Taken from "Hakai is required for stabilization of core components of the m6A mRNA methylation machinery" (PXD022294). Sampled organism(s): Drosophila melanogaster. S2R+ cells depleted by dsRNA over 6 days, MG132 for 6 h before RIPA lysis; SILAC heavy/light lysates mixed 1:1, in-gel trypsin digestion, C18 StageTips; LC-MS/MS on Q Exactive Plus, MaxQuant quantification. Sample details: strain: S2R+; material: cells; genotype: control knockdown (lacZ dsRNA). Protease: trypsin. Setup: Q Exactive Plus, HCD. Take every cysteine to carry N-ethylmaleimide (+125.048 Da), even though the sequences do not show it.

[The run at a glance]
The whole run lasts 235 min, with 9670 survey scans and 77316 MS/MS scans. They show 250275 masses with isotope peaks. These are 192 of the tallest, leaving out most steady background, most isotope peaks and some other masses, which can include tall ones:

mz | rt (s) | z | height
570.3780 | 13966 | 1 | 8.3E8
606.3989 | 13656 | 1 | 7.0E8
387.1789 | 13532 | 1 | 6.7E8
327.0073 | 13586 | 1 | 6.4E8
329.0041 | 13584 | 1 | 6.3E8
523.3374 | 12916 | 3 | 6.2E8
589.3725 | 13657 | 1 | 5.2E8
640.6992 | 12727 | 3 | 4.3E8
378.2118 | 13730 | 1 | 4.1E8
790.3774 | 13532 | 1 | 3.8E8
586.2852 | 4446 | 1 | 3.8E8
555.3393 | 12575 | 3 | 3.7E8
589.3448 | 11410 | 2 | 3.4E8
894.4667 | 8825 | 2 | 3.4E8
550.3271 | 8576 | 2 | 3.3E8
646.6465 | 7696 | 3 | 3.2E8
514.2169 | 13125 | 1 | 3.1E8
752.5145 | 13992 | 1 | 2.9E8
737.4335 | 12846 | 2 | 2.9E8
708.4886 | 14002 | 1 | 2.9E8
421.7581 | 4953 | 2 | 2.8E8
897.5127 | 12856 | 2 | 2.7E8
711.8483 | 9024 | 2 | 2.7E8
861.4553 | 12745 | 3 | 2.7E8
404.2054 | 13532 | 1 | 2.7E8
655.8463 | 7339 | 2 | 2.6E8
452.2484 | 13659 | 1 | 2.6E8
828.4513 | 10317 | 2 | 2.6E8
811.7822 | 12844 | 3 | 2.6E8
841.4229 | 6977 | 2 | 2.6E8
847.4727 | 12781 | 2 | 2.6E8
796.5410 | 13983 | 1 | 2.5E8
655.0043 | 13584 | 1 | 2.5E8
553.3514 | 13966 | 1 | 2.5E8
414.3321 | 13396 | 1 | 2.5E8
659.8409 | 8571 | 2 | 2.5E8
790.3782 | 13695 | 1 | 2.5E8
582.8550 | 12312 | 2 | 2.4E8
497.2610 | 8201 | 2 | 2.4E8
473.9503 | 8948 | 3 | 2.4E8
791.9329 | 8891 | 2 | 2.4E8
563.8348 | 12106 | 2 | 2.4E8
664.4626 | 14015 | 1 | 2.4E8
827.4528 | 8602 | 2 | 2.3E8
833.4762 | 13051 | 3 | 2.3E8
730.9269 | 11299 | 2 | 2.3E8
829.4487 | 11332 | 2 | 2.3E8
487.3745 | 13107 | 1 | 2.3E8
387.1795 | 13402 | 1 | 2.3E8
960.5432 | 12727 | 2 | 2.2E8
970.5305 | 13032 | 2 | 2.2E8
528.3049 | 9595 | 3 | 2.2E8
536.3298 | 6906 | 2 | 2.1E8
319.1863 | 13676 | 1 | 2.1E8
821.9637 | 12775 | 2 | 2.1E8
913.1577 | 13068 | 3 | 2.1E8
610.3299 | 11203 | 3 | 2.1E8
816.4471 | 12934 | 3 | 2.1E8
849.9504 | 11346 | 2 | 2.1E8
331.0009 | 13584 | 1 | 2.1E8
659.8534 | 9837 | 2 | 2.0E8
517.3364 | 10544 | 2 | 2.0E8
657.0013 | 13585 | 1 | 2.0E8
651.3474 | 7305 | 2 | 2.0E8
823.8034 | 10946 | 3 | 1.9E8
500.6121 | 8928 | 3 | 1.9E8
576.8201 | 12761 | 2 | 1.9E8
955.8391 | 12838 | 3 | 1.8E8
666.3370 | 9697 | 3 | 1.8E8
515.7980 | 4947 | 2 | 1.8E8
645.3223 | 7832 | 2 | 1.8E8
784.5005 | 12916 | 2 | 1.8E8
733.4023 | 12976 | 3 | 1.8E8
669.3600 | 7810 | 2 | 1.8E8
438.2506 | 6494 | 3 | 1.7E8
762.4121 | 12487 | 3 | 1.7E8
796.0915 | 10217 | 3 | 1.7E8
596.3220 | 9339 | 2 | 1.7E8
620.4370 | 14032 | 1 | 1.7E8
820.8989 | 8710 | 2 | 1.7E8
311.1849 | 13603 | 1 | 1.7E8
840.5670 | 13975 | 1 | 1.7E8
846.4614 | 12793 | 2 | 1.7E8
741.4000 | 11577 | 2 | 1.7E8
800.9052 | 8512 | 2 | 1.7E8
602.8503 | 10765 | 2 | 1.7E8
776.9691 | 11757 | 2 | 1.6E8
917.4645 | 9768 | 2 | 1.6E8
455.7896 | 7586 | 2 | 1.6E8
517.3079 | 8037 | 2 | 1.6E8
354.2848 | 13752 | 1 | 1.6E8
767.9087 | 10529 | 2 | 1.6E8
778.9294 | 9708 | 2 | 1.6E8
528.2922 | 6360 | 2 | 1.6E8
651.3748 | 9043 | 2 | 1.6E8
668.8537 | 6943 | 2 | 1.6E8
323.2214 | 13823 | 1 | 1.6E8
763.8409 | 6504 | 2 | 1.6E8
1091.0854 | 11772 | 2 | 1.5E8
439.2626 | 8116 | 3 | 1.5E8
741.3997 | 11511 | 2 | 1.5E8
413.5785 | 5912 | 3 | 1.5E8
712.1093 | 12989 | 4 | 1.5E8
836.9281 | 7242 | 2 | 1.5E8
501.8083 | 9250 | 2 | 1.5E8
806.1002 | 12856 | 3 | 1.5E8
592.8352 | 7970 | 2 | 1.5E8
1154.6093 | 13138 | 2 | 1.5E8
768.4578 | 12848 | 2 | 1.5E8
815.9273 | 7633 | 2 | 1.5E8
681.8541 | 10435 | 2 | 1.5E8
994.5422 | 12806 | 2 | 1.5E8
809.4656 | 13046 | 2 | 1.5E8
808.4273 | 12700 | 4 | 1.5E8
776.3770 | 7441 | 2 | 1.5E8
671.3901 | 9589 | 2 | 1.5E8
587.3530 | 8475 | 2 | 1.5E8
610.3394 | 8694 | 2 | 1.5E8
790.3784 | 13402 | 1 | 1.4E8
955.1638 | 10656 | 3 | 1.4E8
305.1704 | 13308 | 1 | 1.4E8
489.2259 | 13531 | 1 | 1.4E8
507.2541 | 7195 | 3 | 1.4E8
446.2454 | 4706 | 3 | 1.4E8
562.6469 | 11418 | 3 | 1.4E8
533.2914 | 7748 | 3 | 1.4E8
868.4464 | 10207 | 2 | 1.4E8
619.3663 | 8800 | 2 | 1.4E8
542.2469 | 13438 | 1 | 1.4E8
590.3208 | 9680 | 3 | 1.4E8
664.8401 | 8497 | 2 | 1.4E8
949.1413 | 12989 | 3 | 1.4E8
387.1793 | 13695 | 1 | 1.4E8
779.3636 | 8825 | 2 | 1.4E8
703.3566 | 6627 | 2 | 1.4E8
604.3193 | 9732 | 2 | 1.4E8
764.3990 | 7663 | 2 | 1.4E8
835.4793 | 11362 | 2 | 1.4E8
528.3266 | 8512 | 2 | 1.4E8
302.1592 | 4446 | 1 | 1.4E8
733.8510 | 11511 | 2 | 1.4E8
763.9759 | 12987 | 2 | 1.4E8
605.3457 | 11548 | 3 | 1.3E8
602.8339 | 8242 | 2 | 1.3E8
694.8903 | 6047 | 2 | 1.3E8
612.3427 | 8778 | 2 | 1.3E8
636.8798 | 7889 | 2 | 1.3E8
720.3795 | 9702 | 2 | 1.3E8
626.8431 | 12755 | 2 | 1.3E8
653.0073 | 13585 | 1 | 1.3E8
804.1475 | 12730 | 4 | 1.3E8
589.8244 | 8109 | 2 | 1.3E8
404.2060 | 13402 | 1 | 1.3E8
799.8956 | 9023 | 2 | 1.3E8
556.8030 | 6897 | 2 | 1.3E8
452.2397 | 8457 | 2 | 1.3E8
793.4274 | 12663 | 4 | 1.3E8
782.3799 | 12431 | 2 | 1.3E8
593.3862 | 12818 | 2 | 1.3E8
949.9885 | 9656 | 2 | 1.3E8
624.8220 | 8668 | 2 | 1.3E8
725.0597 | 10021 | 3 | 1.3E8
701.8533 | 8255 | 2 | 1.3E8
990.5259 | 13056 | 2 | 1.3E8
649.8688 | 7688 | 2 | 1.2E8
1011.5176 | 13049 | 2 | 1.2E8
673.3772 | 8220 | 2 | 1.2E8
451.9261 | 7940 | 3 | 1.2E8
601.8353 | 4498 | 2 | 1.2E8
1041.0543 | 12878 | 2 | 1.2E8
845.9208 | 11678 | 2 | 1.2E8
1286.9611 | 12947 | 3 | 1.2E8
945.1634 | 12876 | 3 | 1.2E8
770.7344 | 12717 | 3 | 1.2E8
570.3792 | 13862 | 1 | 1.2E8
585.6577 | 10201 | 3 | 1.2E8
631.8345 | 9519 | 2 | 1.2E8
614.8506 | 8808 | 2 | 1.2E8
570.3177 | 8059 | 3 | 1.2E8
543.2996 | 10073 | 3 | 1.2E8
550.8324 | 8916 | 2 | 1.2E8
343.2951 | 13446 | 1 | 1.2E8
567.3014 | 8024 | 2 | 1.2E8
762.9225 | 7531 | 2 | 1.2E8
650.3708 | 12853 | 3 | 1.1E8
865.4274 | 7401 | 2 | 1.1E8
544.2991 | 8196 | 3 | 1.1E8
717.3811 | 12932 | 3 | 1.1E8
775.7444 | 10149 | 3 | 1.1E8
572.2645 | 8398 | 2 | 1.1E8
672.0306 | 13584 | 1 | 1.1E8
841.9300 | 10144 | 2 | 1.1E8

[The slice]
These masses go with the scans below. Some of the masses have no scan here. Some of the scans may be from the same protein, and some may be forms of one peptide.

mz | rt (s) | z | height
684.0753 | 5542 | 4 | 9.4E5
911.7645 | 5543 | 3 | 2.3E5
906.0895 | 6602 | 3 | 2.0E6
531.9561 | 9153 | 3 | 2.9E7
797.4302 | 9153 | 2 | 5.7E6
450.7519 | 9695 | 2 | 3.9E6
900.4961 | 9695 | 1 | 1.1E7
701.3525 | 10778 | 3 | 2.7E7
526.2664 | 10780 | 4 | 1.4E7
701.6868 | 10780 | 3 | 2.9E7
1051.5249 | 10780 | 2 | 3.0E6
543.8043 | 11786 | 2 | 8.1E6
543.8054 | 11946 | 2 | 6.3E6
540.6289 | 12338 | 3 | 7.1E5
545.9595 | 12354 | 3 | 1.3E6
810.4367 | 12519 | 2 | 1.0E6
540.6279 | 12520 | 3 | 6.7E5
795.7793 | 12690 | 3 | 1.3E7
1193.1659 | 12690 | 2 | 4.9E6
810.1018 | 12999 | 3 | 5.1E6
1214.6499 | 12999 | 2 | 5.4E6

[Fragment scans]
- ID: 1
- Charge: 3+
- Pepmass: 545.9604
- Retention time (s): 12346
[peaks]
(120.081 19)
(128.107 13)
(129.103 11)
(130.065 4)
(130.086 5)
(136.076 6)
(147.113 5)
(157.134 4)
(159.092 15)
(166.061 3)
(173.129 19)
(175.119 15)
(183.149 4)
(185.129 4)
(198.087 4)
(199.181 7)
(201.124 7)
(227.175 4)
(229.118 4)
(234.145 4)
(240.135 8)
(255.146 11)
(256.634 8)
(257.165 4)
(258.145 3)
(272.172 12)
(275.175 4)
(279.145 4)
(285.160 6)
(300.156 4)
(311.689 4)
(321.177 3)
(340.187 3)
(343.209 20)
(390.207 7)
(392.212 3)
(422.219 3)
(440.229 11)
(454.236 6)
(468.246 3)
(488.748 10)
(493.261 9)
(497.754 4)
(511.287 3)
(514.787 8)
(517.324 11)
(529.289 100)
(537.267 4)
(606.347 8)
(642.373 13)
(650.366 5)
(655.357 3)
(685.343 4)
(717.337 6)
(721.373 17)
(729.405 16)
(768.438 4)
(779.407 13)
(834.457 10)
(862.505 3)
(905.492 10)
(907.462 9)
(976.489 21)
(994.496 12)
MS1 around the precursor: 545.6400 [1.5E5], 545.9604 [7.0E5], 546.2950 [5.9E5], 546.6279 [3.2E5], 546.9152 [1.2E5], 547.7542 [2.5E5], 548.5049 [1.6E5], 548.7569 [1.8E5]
Likeliest peptide: [Acetyl]-LFHPLEQSIWAPR
Confidence in the match: 0.75
Not ruled out: none of these (0.25)
From: Oxysterol-binding protein (Orp8, A0A0B4JDG2), if the peptide is right
Ions assigned: 120.081 (immonium F); 128.107 (a1+); 159.092 (immonium W); 173.129 (internal-SI-CO); 175.119 (y1+); 201.124 (internal-SI); 255.146 (y2-NH3+); 256.634 (y4-NH3++); 272.172 (y2+); 275.175 (a2+); 285.160 (b2-H2O+); 340.187 (internal-PLE); 343.209 (y3+); 390.207 (b6++); 422.219 (b3-H2O+); 440.229 (b3+); 454.236 (b7++); 468.246 (internal-PLEQ); 488.748 (b8-H2O++); 497.754 (b8++); 529.289 (y4+); 642.373 (y5+); 650.366 (b5+); 729.405 (y6+); 779.407 (b6+); 907.462 (b7+); 976.489 (b8-H2O+); 994.496 (b8+)

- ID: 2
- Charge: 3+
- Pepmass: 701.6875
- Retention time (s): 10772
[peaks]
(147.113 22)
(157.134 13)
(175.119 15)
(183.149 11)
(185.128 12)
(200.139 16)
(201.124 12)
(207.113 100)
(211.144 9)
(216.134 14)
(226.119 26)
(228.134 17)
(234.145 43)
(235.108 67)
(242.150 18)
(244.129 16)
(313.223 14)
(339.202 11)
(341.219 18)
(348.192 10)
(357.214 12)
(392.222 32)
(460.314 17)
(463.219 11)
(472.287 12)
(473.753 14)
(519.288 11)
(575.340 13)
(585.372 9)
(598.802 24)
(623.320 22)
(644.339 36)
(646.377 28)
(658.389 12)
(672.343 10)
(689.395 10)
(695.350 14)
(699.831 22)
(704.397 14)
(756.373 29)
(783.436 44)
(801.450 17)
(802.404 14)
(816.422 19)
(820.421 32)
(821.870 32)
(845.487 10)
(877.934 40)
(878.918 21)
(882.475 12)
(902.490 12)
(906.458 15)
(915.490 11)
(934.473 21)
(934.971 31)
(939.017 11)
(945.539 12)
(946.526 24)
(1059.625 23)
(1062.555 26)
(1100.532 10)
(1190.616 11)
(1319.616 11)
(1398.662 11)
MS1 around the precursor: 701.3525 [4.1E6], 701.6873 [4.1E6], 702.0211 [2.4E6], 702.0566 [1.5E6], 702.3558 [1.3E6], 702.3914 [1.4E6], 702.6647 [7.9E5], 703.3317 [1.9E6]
Likeliest peptide: SFLDKLSDSYYHADLLSK selected as M+1
Confidence in the match: 0.99
From: Oxysterol-binding protein (Orp8, A0A0B4JDG2)
Ions assigned: 147.113 (y1+); 201.124 (internal-LS); 207.113 (a2+); 216.134 (y2-H2O+); 234.145 (y2+); 235.108 (b2+); 244.129 (internal-DK); 348.192 (b3+); 357.214 (internal-LDK); 392.222 (y7++); 460.314 (y4+); 463.219 (b4+); 473.753 (y8++); 575.340 (y5+); 598.802 (y10++); 623.320 (y16+++); 646.377 (y6+); 672.343 (y17+++); 695.350 (parent-H2O+++); 699.831 (y12++); 704.397 (b6+); 756.373 (y13++); 783.436 (y7+); 820.421 (y14++); 821.870 (b14++); 877.934 (y15++); 906.458 (b8+); 934.473 (y16++); 934.971 (y16++ isotope); 1319.616 (b11+); 1398.662 (y12+)

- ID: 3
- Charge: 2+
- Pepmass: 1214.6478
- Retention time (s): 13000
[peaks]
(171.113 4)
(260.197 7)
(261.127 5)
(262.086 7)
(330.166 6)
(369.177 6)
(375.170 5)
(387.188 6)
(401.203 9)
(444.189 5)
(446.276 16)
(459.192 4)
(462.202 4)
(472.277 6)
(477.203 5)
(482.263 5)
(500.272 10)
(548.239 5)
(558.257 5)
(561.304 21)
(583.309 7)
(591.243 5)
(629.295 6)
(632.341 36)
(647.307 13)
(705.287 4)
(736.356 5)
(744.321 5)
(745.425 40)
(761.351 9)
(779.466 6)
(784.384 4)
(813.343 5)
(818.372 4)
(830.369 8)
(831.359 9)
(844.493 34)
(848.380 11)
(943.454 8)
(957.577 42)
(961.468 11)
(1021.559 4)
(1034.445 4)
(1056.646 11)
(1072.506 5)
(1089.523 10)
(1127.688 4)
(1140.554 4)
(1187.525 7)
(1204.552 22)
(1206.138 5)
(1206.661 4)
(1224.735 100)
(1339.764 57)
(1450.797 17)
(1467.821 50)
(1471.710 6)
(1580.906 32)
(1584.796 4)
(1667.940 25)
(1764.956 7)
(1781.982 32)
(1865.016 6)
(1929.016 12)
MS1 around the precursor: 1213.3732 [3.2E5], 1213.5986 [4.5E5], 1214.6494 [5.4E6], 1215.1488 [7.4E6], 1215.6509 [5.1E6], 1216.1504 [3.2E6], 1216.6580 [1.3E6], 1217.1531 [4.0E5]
Likeliest peptide: VASELM[Oxidation]NSLQDPAVIVLADWLK
Confidence in the match: 0.99
From: Oxysterol-binding protein (Orp8, A0A0B4JDG2)
Ions assigned: 171.113 (b2+); 260.197 (y2+); 261.127 (internal-LM[Oxidation]); 262.086 (internal-M[Oxidation]N); 330.166 (internal-SEL); 369.177 (b4-H2O+); 375.170 (internal-LM[Oxidation]N); 387.188 (b4+); 401.203 (internal-ASEL); 446.276 (y3+); 462.202 (internal-LM[Oxidation]NS); 472.277 (a5+); 477.203 (internal-SELM[Oxidation]); 482.263 (b5-H2O+); 500.272 (b5+); 561.304 (y4+); 583.309 (b6-CH4SO+); 629.295 (b6-H2O+); 632.341 (y5+); 647.307 (b6+); 744.321 (b7-NH3+); 745.425 (y6+); 761.351 (b7+); 784.384 (b8-CH4SO+); 830.369 (b8-H2O+); 831.359 (b8-NH3+); 844.493 (y7+); 848.380 (b8+); 943.454 (b9-H2O+); 957.577 (y8+); 961.468 (b9+); 1021.559 (y18++); 1056.646 (y9+); 1072.506 (b10-NH3+); 1089.523 (b10+); 1127.688 (y10+); 1140.554 (b11-CH4SO+); 1187.525 (b11-NH3+); 1204.552 (b11+); 1206.138 (parent-NH3++); 1224.735 (y11+); 1339.764 (y12+); 1450.797 (y13-NH3+); 1467.821 (y13+); 1471.710 (b14+); 1580.906 (y14+); 1584.796 (b15+); 1667.940 (y15+); 1764.956 (y16-NH3+); 1781.982 (y16+); 1865.016 (y17-CH4SO+); 1929.016 (y17+)

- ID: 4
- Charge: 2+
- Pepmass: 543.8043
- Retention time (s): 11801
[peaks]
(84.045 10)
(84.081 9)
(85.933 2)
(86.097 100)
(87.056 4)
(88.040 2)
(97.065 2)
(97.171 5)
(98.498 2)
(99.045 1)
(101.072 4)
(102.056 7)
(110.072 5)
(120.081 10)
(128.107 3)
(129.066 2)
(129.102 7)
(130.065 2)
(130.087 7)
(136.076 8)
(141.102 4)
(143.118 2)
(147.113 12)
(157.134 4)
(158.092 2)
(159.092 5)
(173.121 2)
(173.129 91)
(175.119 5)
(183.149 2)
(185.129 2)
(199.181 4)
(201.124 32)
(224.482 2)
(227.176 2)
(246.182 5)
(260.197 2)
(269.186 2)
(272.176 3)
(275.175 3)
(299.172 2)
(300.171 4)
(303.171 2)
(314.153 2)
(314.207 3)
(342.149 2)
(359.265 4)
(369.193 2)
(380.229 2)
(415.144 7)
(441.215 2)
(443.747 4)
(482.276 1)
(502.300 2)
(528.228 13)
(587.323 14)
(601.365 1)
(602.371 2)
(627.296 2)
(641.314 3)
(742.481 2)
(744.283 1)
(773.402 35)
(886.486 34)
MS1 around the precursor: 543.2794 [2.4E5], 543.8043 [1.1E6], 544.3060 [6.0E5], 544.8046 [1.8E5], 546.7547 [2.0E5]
Likeliest peptide: SLIWCIVK
Confidence in the match: 0.99
From: Oxysterol-binding protein (Orp8, A0A0B4JDG2)
Ions assigned: 84.081 (immonium K-NH3); 86.097 (immonium L/I); 129.102 (y1-H2O+); 130.087 (y1-NH3+); 147.113 (y1+); 159.092 (immonium W); 173.129 (a2+); 199.181 (internal-LI-CO); 201.124 (b2+); 227.176 (internal-LI); 246.182 (y2+); 272.176 (internal-IW-CO); 300.171 (internal-IW); 314.153 (internal-CI-CO); 314.207 (b3+); 342.149 (internal-CI); 359.265 (y3+); 415.144 (internal-WC); 441.215 (internal-CIV); 443.747 (y6++); 482.276 (b4-H2O+); 528.228 (internal-IWC); 587.323 (y4+); 627.296 (internal-WCIV); 641.314 (internal-LIWC); 773.402 (y5+); 886.486 (y6+)

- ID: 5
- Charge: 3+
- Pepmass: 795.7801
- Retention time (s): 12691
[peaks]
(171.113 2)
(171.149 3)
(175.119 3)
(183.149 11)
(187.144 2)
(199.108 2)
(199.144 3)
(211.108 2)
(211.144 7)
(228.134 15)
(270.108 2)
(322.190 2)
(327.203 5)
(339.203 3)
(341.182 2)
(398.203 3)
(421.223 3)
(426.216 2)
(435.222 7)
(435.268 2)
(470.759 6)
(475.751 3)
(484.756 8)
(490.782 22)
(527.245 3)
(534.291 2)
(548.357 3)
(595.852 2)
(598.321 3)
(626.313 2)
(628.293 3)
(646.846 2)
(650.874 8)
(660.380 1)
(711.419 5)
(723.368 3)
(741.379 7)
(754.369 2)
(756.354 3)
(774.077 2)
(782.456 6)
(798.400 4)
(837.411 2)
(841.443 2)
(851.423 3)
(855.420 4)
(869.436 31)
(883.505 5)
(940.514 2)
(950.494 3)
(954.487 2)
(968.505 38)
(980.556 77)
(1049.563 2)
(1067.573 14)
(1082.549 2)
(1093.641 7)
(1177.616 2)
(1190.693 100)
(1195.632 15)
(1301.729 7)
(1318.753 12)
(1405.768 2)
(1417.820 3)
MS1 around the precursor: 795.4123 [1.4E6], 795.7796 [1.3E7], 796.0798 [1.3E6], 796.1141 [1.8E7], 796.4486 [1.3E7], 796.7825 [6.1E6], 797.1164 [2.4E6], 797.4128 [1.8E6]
Likeliest peptide: GPDKETIGAVVQPLPTAYLIFR
Confidence in the match: 0.99
From: Oxysterol-binding protein (Orp8, A0A0B4JDG2)
Ions assigned: 171.113 (internal-IG); 171.149 (internal-VV-CO); 175.119 (y1+); 183.149 (internal-PL-CO); 199.108 (internal-PT); 199.144 (internal-VV); 211.144 (internal-PL); 228.134 (internal-VQ); 270.108 (b3+); 322.190 (y2+); 327.203 (internal-VVQ); 339.203 (internal-QPL); 341.182 (internal-PDK); 398.203 (b4+); 426.216 (b9-H2O++); 435.222 (b9++); 435.268 (y3+); 475.751 (b10-H2O++); 484.756 (b10++); 490.782 (y8++); 527.245 (b5+); 534.291 (b11++); 548.357 (y4+); 595.852 (y10++); 598.321 (b12++); 628.293 (b6+); 646.846 (b13++); 650.874 (y11-H2O++); 711.419 (y5+); 723.368 (b7-H2O+); 741.379 (b7+); 782.456 (y6+); 798.400 (b8+); 841.443 (a9+); 851.423 (b9-H2O+); 869.436 (b9+); 883.505 (y7+); 940.514 (a10+); 950.494 (b10-H2O+); 968.505 (b10+); 980.556 (y8+); 1049.563 (b11-H2O+); 1067.573 (b11+); 1093.641 (y9+); 1177.616 (b12-H2O+); 1190.693 (y10+); 1195.632 (b12+); 1301.729 (y11-NH3+); 1318.753 (y11+); 1405.768 (b14+); 1417.820 (y12+)

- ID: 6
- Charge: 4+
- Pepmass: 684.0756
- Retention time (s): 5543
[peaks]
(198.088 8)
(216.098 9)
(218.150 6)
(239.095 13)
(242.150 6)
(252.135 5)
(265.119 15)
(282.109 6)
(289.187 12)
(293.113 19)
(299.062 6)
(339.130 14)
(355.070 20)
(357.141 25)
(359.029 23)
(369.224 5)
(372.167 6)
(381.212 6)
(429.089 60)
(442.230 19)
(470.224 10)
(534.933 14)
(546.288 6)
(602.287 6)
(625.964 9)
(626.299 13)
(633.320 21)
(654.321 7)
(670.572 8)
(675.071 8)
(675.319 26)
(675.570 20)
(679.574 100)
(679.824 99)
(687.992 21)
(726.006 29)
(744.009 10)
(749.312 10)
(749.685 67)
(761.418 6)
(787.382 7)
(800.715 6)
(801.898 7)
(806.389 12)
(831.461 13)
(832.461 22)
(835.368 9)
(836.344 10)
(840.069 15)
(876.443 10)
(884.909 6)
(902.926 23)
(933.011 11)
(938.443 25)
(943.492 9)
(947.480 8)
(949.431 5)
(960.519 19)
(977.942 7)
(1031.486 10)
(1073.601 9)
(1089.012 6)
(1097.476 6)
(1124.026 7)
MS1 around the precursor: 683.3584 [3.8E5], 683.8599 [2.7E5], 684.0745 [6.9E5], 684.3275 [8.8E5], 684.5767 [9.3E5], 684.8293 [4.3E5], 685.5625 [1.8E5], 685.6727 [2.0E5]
Likeliest peptide: QSTGIANWASDNRDGNVADKSAADAAK
Confidence in the match: 0.99
From: Oxysterol-binding protein (Orp8, A0A0B4JDG2)
Ions assigned: 198.088 (b2-H2O+); 216.098 (b2+); 218.150 (y2+); 242.150 (internal-GIA); 289.187 (y3+); 357.141 (b4-NH3+); 372.167 (internal-ANW); 381.212 (y8++); 470.224 (b5-NH3+); 534.933 (y16+++); 546.288 (y6+); 602.287 (y18+++); 625.964 (y19+++); 626.299 (y19+++ isotope); 633.320 (y7+); 654.321 (b7-H2O+); 679.574 (parent-H2O++++); 679.824 (parent-NH3++++); 687.992 (y20+++); 726.006 (y21+++); 749.685 (y22+++); 761.418 (y8+); 787.382 (y23+++); 801.898 (y16++); 806.389 (y24+++); 835.368 (b16-H2O++); 840.069 (y25+++); 876.443 (y9+); 884.909 (b17-H2O++); 902.926 (y18++); 938.443 (y19++); 947.480 (y10+); 977.942 (b19-H2O++); 1031.486 (y20++); 1124.026 (y22++)

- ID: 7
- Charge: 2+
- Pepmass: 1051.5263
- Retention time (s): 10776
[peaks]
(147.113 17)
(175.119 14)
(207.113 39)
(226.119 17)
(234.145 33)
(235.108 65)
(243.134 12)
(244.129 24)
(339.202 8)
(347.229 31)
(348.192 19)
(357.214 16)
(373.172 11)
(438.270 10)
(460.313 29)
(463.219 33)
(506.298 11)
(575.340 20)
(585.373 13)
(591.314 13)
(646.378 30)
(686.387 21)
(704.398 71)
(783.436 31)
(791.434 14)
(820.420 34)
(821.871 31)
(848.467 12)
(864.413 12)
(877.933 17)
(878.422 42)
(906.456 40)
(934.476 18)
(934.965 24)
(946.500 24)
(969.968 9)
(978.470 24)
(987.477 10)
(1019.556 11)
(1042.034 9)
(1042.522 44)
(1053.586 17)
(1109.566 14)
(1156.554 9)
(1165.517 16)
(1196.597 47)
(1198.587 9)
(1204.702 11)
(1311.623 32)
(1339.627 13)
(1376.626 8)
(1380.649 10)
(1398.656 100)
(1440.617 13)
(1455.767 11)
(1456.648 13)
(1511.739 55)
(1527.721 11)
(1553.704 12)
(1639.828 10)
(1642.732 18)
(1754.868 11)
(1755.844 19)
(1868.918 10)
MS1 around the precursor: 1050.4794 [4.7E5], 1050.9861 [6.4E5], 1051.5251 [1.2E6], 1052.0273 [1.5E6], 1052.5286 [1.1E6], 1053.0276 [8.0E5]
Likeliest peptide: SFLDKLSDSYYHADLLSK
Confidence in the match: 0.99
From: Oxysterol-binding protein (Orp8, A0A0B4JDG2)
Ions assigned: 147.113 (y1+); 207.113 (a2+); 234.145 (y2+); 235.108 (b2+); 244.129 (internal-DK); 347.229 (y3+); 348.192 (b3+); 357.214 (internal-LDK); 460.313 (y4+); 463.219 (b4+); 575.340 (y5+); 591.314 (b5+); 646.378 (y6+); 686.387 (b6-H2O+); 704.398 (b6+); 783.436 (y7+); 791.434 (b7+); 820.420 (y14++); 821.871 (b14++); 877.933 (y15++); 878.422 (b15++); 906.456 (b8+); 934.476 (y16++); 934.965 (b16++); 946.500 (y8+); 969.968 (b17-NH3++); 978.470 (b17++); 1042.522 (parent-H2O++); 1109.566 (y9+); 1156.554 (b10+); 1196.597 (y10+); 1311.623 (y11+); 1380.649 (y12-H2O+); 1398.656 (y12+); 1511.739 (y13+); 1527.721 (b13+); 1639.828 (y14+); 1642.732 (b14+); 1754.868 (y15+); 1868.918 (b16+)

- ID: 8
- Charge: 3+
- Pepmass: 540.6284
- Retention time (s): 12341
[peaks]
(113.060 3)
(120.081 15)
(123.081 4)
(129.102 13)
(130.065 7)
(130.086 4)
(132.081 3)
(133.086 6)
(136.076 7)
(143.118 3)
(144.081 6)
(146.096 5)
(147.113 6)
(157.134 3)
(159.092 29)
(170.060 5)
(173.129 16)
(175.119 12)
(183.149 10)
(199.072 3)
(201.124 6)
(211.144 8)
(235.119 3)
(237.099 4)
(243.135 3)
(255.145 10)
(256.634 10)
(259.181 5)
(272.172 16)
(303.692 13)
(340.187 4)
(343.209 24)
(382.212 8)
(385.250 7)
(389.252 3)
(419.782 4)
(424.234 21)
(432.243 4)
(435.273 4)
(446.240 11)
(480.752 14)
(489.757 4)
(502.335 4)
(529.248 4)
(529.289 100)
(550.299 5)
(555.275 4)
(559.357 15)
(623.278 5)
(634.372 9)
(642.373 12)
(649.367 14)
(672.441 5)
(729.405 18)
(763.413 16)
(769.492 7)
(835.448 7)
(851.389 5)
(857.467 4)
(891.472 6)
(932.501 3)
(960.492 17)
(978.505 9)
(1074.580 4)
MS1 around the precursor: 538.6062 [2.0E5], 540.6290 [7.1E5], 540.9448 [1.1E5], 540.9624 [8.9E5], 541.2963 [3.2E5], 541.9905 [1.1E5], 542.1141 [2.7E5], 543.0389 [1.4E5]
Likeliest peptide: [Delta:H(2)C(2)]-LFHPLEQSIWAPR
Confidence in the match: 0.80
Not ruled out: none of these (0.20)
From: Oxysterol-binding protein (Orp8, A0A0B4JDG2), if the peptide is right
Ions assigned: 120.081 (immonium F); 159.092 (immonium W); 173.129 (internal-SI-CO); 175.119 (y1+); 183.149 (internal-PL-CO); 201.124 (internal-SI); 211.144 (internal-PL); 235.119 (internal-HP); 243.135 (internal-LE); 255.145 (y2-NH3+); 256.634 (y4-NH3++); 259.181 (a2+); 272.172 (y2+); 340.187 (internal-PLE); 343.209 (y3+); 382.212 (b6++); 424.234 (b3+); 446.240 (b7++); 480.752 (b8-H2O++); 489.757 (b8++); 529.289 (y4+); 550.299 (y9++); 555.275 (internal-PLEQS); 634.372 (b5+); 642.373 (y5+); 729.405 (y6+); 763.413 (b6+); 857.467 (y7+); 891.472 (b7+); 960.492 (b8-H2O+); 978.505 (b8+)

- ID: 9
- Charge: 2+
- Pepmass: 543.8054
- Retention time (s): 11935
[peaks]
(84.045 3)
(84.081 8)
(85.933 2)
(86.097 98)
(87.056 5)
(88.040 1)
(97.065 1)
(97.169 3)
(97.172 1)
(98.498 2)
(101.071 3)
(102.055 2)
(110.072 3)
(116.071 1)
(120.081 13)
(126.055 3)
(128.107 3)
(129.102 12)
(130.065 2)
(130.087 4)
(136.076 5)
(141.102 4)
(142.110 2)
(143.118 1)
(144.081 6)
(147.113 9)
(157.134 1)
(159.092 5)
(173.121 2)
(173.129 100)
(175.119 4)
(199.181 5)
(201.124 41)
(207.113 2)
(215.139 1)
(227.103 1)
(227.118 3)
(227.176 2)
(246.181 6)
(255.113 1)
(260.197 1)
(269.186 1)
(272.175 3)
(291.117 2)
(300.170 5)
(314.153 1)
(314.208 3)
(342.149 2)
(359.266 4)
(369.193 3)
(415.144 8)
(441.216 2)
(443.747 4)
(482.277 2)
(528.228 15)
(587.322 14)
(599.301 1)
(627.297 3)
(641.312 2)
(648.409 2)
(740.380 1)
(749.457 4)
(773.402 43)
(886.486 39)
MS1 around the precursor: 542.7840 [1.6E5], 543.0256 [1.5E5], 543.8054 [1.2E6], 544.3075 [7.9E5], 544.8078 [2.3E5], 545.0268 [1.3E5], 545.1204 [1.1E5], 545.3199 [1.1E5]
The same precursor as scan 4, but 2 min later. Shared peaks include scan 4's b3+, y1+, y2+, y3+, y4+, y5+, y6+ and y6++.
Likeliest peptide: SLIWCIVK
Confidence in the match: 0.99
From: Oxysterol-binding protein (Orp8, A0A0B4JDG2)
Ions assigned: 84.081 (immonium K-NH3); 86.097 (immonium L/I); 129.102 (y1-H2O+); 130.087 (y1-NH3+); 147.113 (y1+); 159.092 (immonium W); 173.129 (a2+); 199.181 (internal-LI-CO); 201.124 (b2+); 227.176 (internal-LI); 246.181 (y2+); 272.175 (internal-IW-CO); 300.170 (internal-IW); 314.153 (internal-CI-CO); 314.208 (b3+); 342.149 (internal-CI); 359.266 (y3+); 415.144 (internal-WC); 441.216 (internal-CIV); 443.747 (y6++); 482.277 (b4-H2O+); 528.228 (internal-IWC); 587.322 (y4+); 627.297 (internal-WCIV); 641.312 (internal-LIWC); 773.402 (y5+); 886.486 (y6+)

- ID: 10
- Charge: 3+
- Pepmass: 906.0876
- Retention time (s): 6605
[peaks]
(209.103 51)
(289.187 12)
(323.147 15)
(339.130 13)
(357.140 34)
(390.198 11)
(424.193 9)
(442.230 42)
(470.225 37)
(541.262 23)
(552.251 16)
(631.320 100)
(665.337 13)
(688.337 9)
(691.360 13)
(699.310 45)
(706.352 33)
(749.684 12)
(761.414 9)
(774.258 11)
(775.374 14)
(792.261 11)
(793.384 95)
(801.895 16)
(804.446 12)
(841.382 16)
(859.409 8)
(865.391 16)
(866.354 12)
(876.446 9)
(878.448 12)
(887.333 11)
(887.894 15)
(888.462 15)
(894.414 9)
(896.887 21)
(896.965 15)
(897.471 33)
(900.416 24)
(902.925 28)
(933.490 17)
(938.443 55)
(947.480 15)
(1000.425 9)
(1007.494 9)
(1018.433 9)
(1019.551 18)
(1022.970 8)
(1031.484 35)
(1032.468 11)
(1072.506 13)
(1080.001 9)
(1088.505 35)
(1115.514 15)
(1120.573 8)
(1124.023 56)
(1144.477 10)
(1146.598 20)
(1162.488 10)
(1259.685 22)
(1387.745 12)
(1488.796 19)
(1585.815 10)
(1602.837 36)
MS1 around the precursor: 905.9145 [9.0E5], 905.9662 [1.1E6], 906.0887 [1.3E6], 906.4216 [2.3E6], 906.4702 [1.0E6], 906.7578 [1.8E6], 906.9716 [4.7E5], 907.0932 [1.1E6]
Against scan 6, the neutral mass is about 17.03 Da lighter. Recurring here: scan 6's y8+, y9+, y10+, y16++, y18++, y19++, y20++ and y22++.
Likeliest peptide: [Gln->pyro-Glu]-QSTGIANWASDNRDGNVADKSAADAAK
Confidence in the match: 0.90
From: Oxysterol-binding protein (Orp8, A0A0B4JDG2)
Ions assigned: 289.187 (y3+); 339.130 (b4-H2O+); 357.140 (b4+); 442.230 (a5+); 470.225 (b5+); 541.262 (b6+); 761.414 (y8+); 793.384 (y16-NH3++); 801.895 (y16++); 841.382 (b8+); 859.409 (y17++); 876.446 (y9+); 894.414 (b9-H2O+); 900.416 (parent-NH3+++); 902.925 (y18++); 938.443 (y19++); 947.480 (y10+); 1022.970 (y20-NH3++); 1031.484 (y20++); 1088.505 (y21++); 1115.514 (y22-NH3++); 1124.023 (y22++)

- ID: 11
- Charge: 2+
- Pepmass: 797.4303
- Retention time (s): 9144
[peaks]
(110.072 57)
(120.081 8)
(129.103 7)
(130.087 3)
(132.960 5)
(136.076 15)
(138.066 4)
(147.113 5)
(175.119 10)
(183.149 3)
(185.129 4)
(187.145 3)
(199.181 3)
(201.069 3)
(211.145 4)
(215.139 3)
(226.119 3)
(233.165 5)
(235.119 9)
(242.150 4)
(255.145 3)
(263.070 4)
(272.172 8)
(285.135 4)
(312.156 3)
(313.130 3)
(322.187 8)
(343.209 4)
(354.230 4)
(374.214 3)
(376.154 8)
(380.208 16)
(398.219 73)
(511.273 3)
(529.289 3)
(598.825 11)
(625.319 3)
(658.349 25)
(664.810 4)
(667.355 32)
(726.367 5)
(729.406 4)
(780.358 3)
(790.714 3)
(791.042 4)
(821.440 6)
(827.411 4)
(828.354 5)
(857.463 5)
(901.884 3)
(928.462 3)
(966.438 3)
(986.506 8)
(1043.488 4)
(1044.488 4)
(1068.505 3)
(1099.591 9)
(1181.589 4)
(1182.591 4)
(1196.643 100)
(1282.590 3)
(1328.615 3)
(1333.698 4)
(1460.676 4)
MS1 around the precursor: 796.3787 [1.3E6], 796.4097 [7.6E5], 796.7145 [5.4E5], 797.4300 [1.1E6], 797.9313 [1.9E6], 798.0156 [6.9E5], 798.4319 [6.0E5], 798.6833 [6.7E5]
Likeliest peptide: LFHPLEQSIWAPR
Confidence in the match: 0.99
From: Oxysterol-binding protein (Orp8, A0A0B4JDG2)
Ions assigned: 110.072 (immonium H); 120.081 (immonium F); 175.119 (y1+); 183.149 (internal-PL-CO); 211.145 (internal-PL); 233.165 (a2+); 235.119 (internal-HP); 255.145 (y2-NH3+); 272.172 (y2+); 285.135 (internal-FH); 343.209 (y3+); 380.208 (b3-H2O+); 398.219 (b3+); 529.289 (y4+); 598.825 (y10++); 658.349 (y11-H2O++); 667.355 (y11++); 729.406 (y6+); 857.463 (y7+); 986.506 (y8+); 1099.591 (y9+); 1196.643 (y10+); 1333.698 (y11+)

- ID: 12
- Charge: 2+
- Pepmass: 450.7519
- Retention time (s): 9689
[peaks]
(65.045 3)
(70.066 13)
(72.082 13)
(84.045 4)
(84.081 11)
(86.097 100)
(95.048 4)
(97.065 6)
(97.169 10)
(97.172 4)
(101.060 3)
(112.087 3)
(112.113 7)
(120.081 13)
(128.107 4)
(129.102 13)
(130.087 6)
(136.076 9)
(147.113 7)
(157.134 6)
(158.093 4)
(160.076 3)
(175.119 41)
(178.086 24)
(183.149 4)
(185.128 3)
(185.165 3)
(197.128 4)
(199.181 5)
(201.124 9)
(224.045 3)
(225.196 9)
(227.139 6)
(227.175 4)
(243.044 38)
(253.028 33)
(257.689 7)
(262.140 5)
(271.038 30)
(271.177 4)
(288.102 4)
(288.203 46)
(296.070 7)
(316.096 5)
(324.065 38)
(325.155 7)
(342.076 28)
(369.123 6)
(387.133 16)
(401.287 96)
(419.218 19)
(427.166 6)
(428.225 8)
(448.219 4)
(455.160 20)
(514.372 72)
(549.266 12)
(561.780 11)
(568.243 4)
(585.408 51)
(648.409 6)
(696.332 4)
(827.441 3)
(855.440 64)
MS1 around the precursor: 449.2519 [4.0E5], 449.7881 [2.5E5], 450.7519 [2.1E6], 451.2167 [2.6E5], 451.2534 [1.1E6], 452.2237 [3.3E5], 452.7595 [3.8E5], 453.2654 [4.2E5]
Likeliest peptide: CSALLLR
Confidence in the match: 0.98
From: Oxysterol-binding protein (Orp8, A0A0B4JDG2)
Ions assigned: 86.097 (immonium L/I); 112.087 (immonium R-NH3); 157.134 (internal-AL-CO); 158.093 (y1-NH3+); 175.119 (y1+); 185.128 (internal-AL); 199.181 (internal-LL-CO); 227.175 (internal-LL); 257.689 (y4++); 271.177 (y2-NH3+); 288.102 (a2+); 288.203 (y2+); 316.096 (b2+); 369.123 (b3-H2O+); 387.133 (b3+); 401.287 (y3+); 514.372 (y4+); 585.408 (y5+)

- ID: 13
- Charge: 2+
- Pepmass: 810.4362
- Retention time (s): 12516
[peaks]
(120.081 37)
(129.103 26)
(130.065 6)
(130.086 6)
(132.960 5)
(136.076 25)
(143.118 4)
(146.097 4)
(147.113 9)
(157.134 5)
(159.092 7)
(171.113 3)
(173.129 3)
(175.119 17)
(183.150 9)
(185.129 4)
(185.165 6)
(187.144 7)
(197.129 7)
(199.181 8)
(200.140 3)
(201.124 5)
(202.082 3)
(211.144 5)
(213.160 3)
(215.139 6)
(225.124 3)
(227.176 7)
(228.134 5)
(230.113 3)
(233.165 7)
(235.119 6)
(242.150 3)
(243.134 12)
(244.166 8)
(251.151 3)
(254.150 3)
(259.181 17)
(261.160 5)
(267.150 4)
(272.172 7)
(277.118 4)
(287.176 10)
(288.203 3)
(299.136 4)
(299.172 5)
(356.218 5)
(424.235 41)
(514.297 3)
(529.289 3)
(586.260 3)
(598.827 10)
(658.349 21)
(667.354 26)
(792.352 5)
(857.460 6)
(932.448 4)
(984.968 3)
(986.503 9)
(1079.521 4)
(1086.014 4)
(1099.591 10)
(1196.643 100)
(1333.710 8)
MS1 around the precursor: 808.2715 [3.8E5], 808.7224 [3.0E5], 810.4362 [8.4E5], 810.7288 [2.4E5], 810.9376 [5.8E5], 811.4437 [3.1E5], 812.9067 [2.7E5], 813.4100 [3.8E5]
Compared with scan 11, this peptide measures about 26.01 Da heavier. Shared peaks include scan 11's y4+, y7+, y8+, y9+, y10+, y10++, y11+ and y11++. Shifted by that mass: that scan's b3+ to 424.235.
Likeliest peptide: [Delta:H(2)C(2)]-LFHPLEQSIWAPR
Confidence in the match: 0.85
Not ruled out: none of these (0.15)
From: Oxysterol-binding protein (Orp8, A0A0B4JDG2)
Ions assigned: 120.081 (immonium F); 159.092 (immonium W); 173.129 (internal-SI-CO); 175.119 (y1+); 183.150 (internal-PL-CO); 201.124 (internal-SI); 211.144 (internal-PL); 215.139 (internal-LE-CO); 225.124 (internal-LE-H2O); 235.119 (internal-HP); 243.134 (internal-LE); 259.181 (a2+); 272.172 (y2+); 287.176 (b2+); 424.235 (b3+); 529.289 (y4+); 598.827 (y10++); 658.349 (y11-H2O++); 667.354 (y11++); 857.460 (y7+); 986.503 (y8+); 1099.591 (y9+); 1196.643 (y10+); 1333.710 (y11+)

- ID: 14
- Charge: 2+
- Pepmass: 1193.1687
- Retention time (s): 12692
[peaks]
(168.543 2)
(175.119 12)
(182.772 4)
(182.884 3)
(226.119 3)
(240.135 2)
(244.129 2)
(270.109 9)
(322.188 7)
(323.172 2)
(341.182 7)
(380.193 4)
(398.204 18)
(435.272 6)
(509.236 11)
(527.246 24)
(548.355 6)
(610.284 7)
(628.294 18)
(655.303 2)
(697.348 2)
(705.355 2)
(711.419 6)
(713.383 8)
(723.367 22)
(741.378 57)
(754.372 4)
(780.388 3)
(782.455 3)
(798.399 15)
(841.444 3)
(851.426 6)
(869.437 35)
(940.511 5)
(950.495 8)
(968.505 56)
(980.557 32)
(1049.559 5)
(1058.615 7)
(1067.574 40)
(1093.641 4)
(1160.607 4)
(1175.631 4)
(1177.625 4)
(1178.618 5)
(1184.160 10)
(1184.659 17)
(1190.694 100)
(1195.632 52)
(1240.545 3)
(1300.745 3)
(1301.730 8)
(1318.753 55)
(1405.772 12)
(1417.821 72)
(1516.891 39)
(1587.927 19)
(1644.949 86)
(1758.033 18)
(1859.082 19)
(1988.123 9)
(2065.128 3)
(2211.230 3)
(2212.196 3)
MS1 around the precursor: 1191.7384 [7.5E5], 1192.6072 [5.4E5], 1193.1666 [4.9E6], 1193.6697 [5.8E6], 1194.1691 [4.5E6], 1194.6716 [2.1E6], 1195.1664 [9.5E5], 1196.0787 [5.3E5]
The same neutral mass as scan 5, in a different charge state and at about the same time. Recurring here: that scan's y4+, y5+, y6+, y8+, y9+, y10+, y11+ and y12+.
Likeliest peptide: GPDKETIGAVVQPLPTAYLIFR
Confidence in the match: 0.90
From: Oxysterol-binding protein (Orp8, A0A0B4JDG2)
Ions assigned: 175.119 (y1+); 226.119 (internal-QP); 244.129 (internal-DK); 270.109 (b3+); 322.188 (y2+); 341.182 (internal-PDK); 380.193 (b4-H2O+); 398.204 (b4+); 435.272 (y3+); 509.236 (b5-H2O+); 527.246 (b5+); 548.355 (y4+); 610.284 (b6-H2O+); 628.294 (b6+); 711.419 (y5+); 713.383 (a7+); 723.367 (b7-H2O+); 741.378 (b7+); 780.388 (b8-H2O+); 782.455 (y6+); 798.399 (b8+); 841.444 (a9+); 851.426 (b9-H2O+); 869.437 (b9+); 940.511 (a10+); 950.495 (b10-H2O+); 968.505 (b10+); 980.557 (y8+); 1049.559 (b11-H2O+); 1058.615 (y19++); 1067.574 (b11+); 1093.641 (y9+); 1177.625 (b12-H2O+); 1178.618 (b12-H2O+ isotope); 1184.160 (parent-H2O++); 1184.659 (parent-NH3++); 1190.694 (y10+); 1195.632 (b12+); 1300.745 (y11-H2O+); 1301.730 (y11-NH3+); 1318.753 (y11+); 1405.772 (b14+); 1417.821 (y12+); 1516.891 (y13+); 1587.927 (y14+); 1644.949 (y15+); 1758.033 (y16+); 1859.082 (y17+); 1988.123 (y18+)

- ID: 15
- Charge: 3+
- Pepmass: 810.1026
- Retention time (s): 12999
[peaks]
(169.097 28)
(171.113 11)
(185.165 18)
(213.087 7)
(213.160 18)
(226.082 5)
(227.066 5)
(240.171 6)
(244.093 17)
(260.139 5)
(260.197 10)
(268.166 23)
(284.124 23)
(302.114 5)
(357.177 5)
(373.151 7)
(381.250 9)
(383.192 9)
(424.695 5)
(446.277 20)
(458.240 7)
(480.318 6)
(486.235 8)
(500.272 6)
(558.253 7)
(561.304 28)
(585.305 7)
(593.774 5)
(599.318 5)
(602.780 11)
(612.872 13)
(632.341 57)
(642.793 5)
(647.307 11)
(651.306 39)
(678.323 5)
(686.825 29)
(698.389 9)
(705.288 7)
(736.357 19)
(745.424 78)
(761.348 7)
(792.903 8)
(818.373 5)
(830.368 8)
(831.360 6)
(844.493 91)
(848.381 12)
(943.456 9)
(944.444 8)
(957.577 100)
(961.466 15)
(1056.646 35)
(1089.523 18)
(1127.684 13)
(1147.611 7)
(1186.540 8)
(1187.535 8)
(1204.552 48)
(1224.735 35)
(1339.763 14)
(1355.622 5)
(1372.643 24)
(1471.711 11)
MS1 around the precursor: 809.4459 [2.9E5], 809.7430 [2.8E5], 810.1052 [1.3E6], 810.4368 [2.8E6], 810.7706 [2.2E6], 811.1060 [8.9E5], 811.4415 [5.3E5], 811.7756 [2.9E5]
Same neutral mass as scan 3, at another charge and at about the same time. The peaks in common include scan 3's y5+, y6+, y7+, y8+, y9+, y10+, y11+ and y12+.
Likeliest peptide: VASELM[Oxidation]NSLQDPAVIVLADWLK
Confidence in the match: 0.90
From: Oxysterol-binding protein (Orp8, A0A0B4JDG2)
Ions assigned: 169.097 (internal-PA); 171.113 (b2+); 185.165 (internal-VI-CO); 213.087 (internal-DP); 213.160 (internal-VI); 244.093 (internal-QD); 260.197 (y2+); 268.166 (internal-PAV); 284.124 (internal-DPA); 302.114 (internal-DW); 357.177 (internal-LQD); 373.151 (internal-ADW); 381.250 (internal-PAVI); 383.192 (internal-DPAV); 446.277 (y3+); 480.318 (internal-PAVIV); 486.235 (internal-LADW); 500.272 (b5+); 561.304 (y4+); 612.872 (y11++); 632.341 (y5+); 647.307 (b6+); 745.424 (y6+); 761.348 (b7+); 830.368 (b8-H2O+); 831.360 (b8-NH3+); 844.493 (y7+); 848.381 (b8+); 943.456 (b9-H2O+); 944.444 (b9-NH3+); 957.577 (y8+); 961.466 (b9+); 1056.646 (y9+); 1089.523 (b10+); 1127.684 (y10+); 1186.540 (b11-H2O+); 1187.535 (b11-NH3+); 1204.552 (b11+); 1224.735 (y11+); 1339.763 (y12+); 1355.622 (b13-NH3+); 1372.643 (b13+); 1471.711 (b14+)

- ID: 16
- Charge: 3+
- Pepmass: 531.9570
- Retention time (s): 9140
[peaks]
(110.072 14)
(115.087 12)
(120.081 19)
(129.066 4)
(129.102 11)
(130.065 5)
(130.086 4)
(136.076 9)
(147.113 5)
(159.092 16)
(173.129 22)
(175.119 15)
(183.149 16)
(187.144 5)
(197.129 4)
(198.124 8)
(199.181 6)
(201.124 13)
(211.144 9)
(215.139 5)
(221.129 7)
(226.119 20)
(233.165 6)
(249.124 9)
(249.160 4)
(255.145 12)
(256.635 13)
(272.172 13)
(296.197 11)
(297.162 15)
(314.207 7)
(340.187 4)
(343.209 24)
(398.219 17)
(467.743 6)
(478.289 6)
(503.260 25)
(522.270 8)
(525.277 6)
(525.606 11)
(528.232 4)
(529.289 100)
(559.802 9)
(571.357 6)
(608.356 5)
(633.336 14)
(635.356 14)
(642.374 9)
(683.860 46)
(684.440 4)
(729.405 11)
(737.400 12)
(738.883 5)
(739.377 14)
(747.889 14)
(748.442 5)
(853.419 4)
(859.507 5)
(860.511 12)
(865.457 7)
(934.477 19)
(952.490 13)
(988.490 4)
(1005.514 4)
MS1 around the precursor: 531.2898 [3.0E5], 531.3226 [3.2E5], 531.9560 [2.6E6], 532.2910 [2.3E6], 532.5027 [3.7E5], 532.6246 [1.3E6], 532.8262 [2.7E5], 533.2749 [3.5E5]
The same neutral mass as scan 11, in a different charge state and at about the same time. Shared peaks include that scan's b3+, y1+, y2+, y3+, y4+ and y6+.
Likeliest peptide: LFHPLEQSIWAPR
Confidence in the match: 0.99
From: Oxysterol-binding protein (Orp8, A0A0B4JDG2)
Ions assigned: 110.072 (immonium H); 120.081 (immonium F); 159.092 (immonium W); 173.129 (internal-SI-CO); 175.119 (y1+); 183.149 (internal-PL-CO); 201.124 (internal-SI); 211.144 (internal-PL); 233.165 (a2+); 255.145 (y2-NH3+); 256.635 (y4-NH3++); 272.172 (y2+); 340.187 (internal-PLE); 343.209 (y3+); 398.219 (b3+); 467.743 (b8-H2O++); 529.289 (y4+); 608.356 (b5+); 642.374 (y5+); 729.405 (y6+); 737.400 (b6+); 865.457 (b7+); 934.477 (b8-H2O+); 952.490 (b8+)

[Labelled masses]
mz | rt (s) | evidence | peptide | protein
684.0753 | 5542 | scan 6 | QSTGIANWASDNRDGNVADKSAADAAK | Orp8
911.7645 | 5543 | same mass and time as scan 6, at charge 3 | QSTGIANWASDNRDGNVADKSAADAAK | Orp8
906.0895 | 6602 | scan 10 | [Gln->pyro-Glu]-QSTGIANWASDNRDGNVADKSAADAAK | Orp8
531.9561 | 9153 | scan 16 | LFHPLEQSIWAPR | Orp8
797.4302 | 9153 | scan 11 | LFHPLEQSIWAPR | Orp8
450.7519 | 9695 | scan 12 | CSALLLR | Orp8
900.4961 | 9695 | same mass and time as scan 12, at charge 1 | CSALLLR | Orp8
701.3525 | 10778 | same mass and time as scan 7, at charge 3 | SFLDKLSDSYYHADLLSK | Orp8
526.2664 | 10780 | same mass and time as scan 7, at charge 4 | SFLDKLSDSYYHADLLSK | Orp8
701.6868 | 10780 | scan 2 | SFLDKLSDSYYHADLLSK selected as M+1 | Orp8
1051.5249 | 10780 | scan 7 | SFLDKLSDSYYHADLLSK | Orp8
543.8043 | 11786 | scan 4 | SLIWCIVK | Orp8
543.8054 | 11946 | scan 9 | SLIWCIVK | Orp8
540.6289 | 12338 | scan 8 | [Delta:H(2)C(2)]-LFHPLEQSIWAPR (uncertain) | Orp8, if the peptide is right
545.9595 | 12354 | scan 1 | [Acetyl]-LFHPLEQSIWAPR (uncertain) | Orp8, if the peptide is right
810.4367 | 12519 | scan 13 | [Delta:H(2)C(2)]-LFHPLEQSIWAPR | Orp8
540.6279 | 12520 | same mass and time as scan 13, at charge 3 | [Delta:H(2)C(2)]-LFHPLEQSIWAPR | Orp8
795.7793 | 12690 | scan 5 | GPDKETIGAVVQPLPTAYLIFR | Orp8
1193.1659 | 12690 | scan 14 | GPDKETIGAVVQPLPTAYLIFR | Orp8
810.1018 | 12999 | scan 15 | VASELM[Oxidation]NSLQDPAVIVLADWLK | Orp8
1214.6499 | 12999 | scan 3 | VASELM[Oxidation]NSLQDPAVIVLADWLK | Orp8

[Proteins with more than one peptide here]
- Scans 2, 3, 4, 5, 6, 7, 9, 10, 11, 12, 13, 14, 15 and 16: 7 peptides of Oxysterol-binding protein (Orp8, A0A0B4JDG2). These scans cover residues 143-169, 190-211, 269-303, 323-329, 435-442 and 464-481 of its 956 residues. Scans 1 and 8 may belong here too.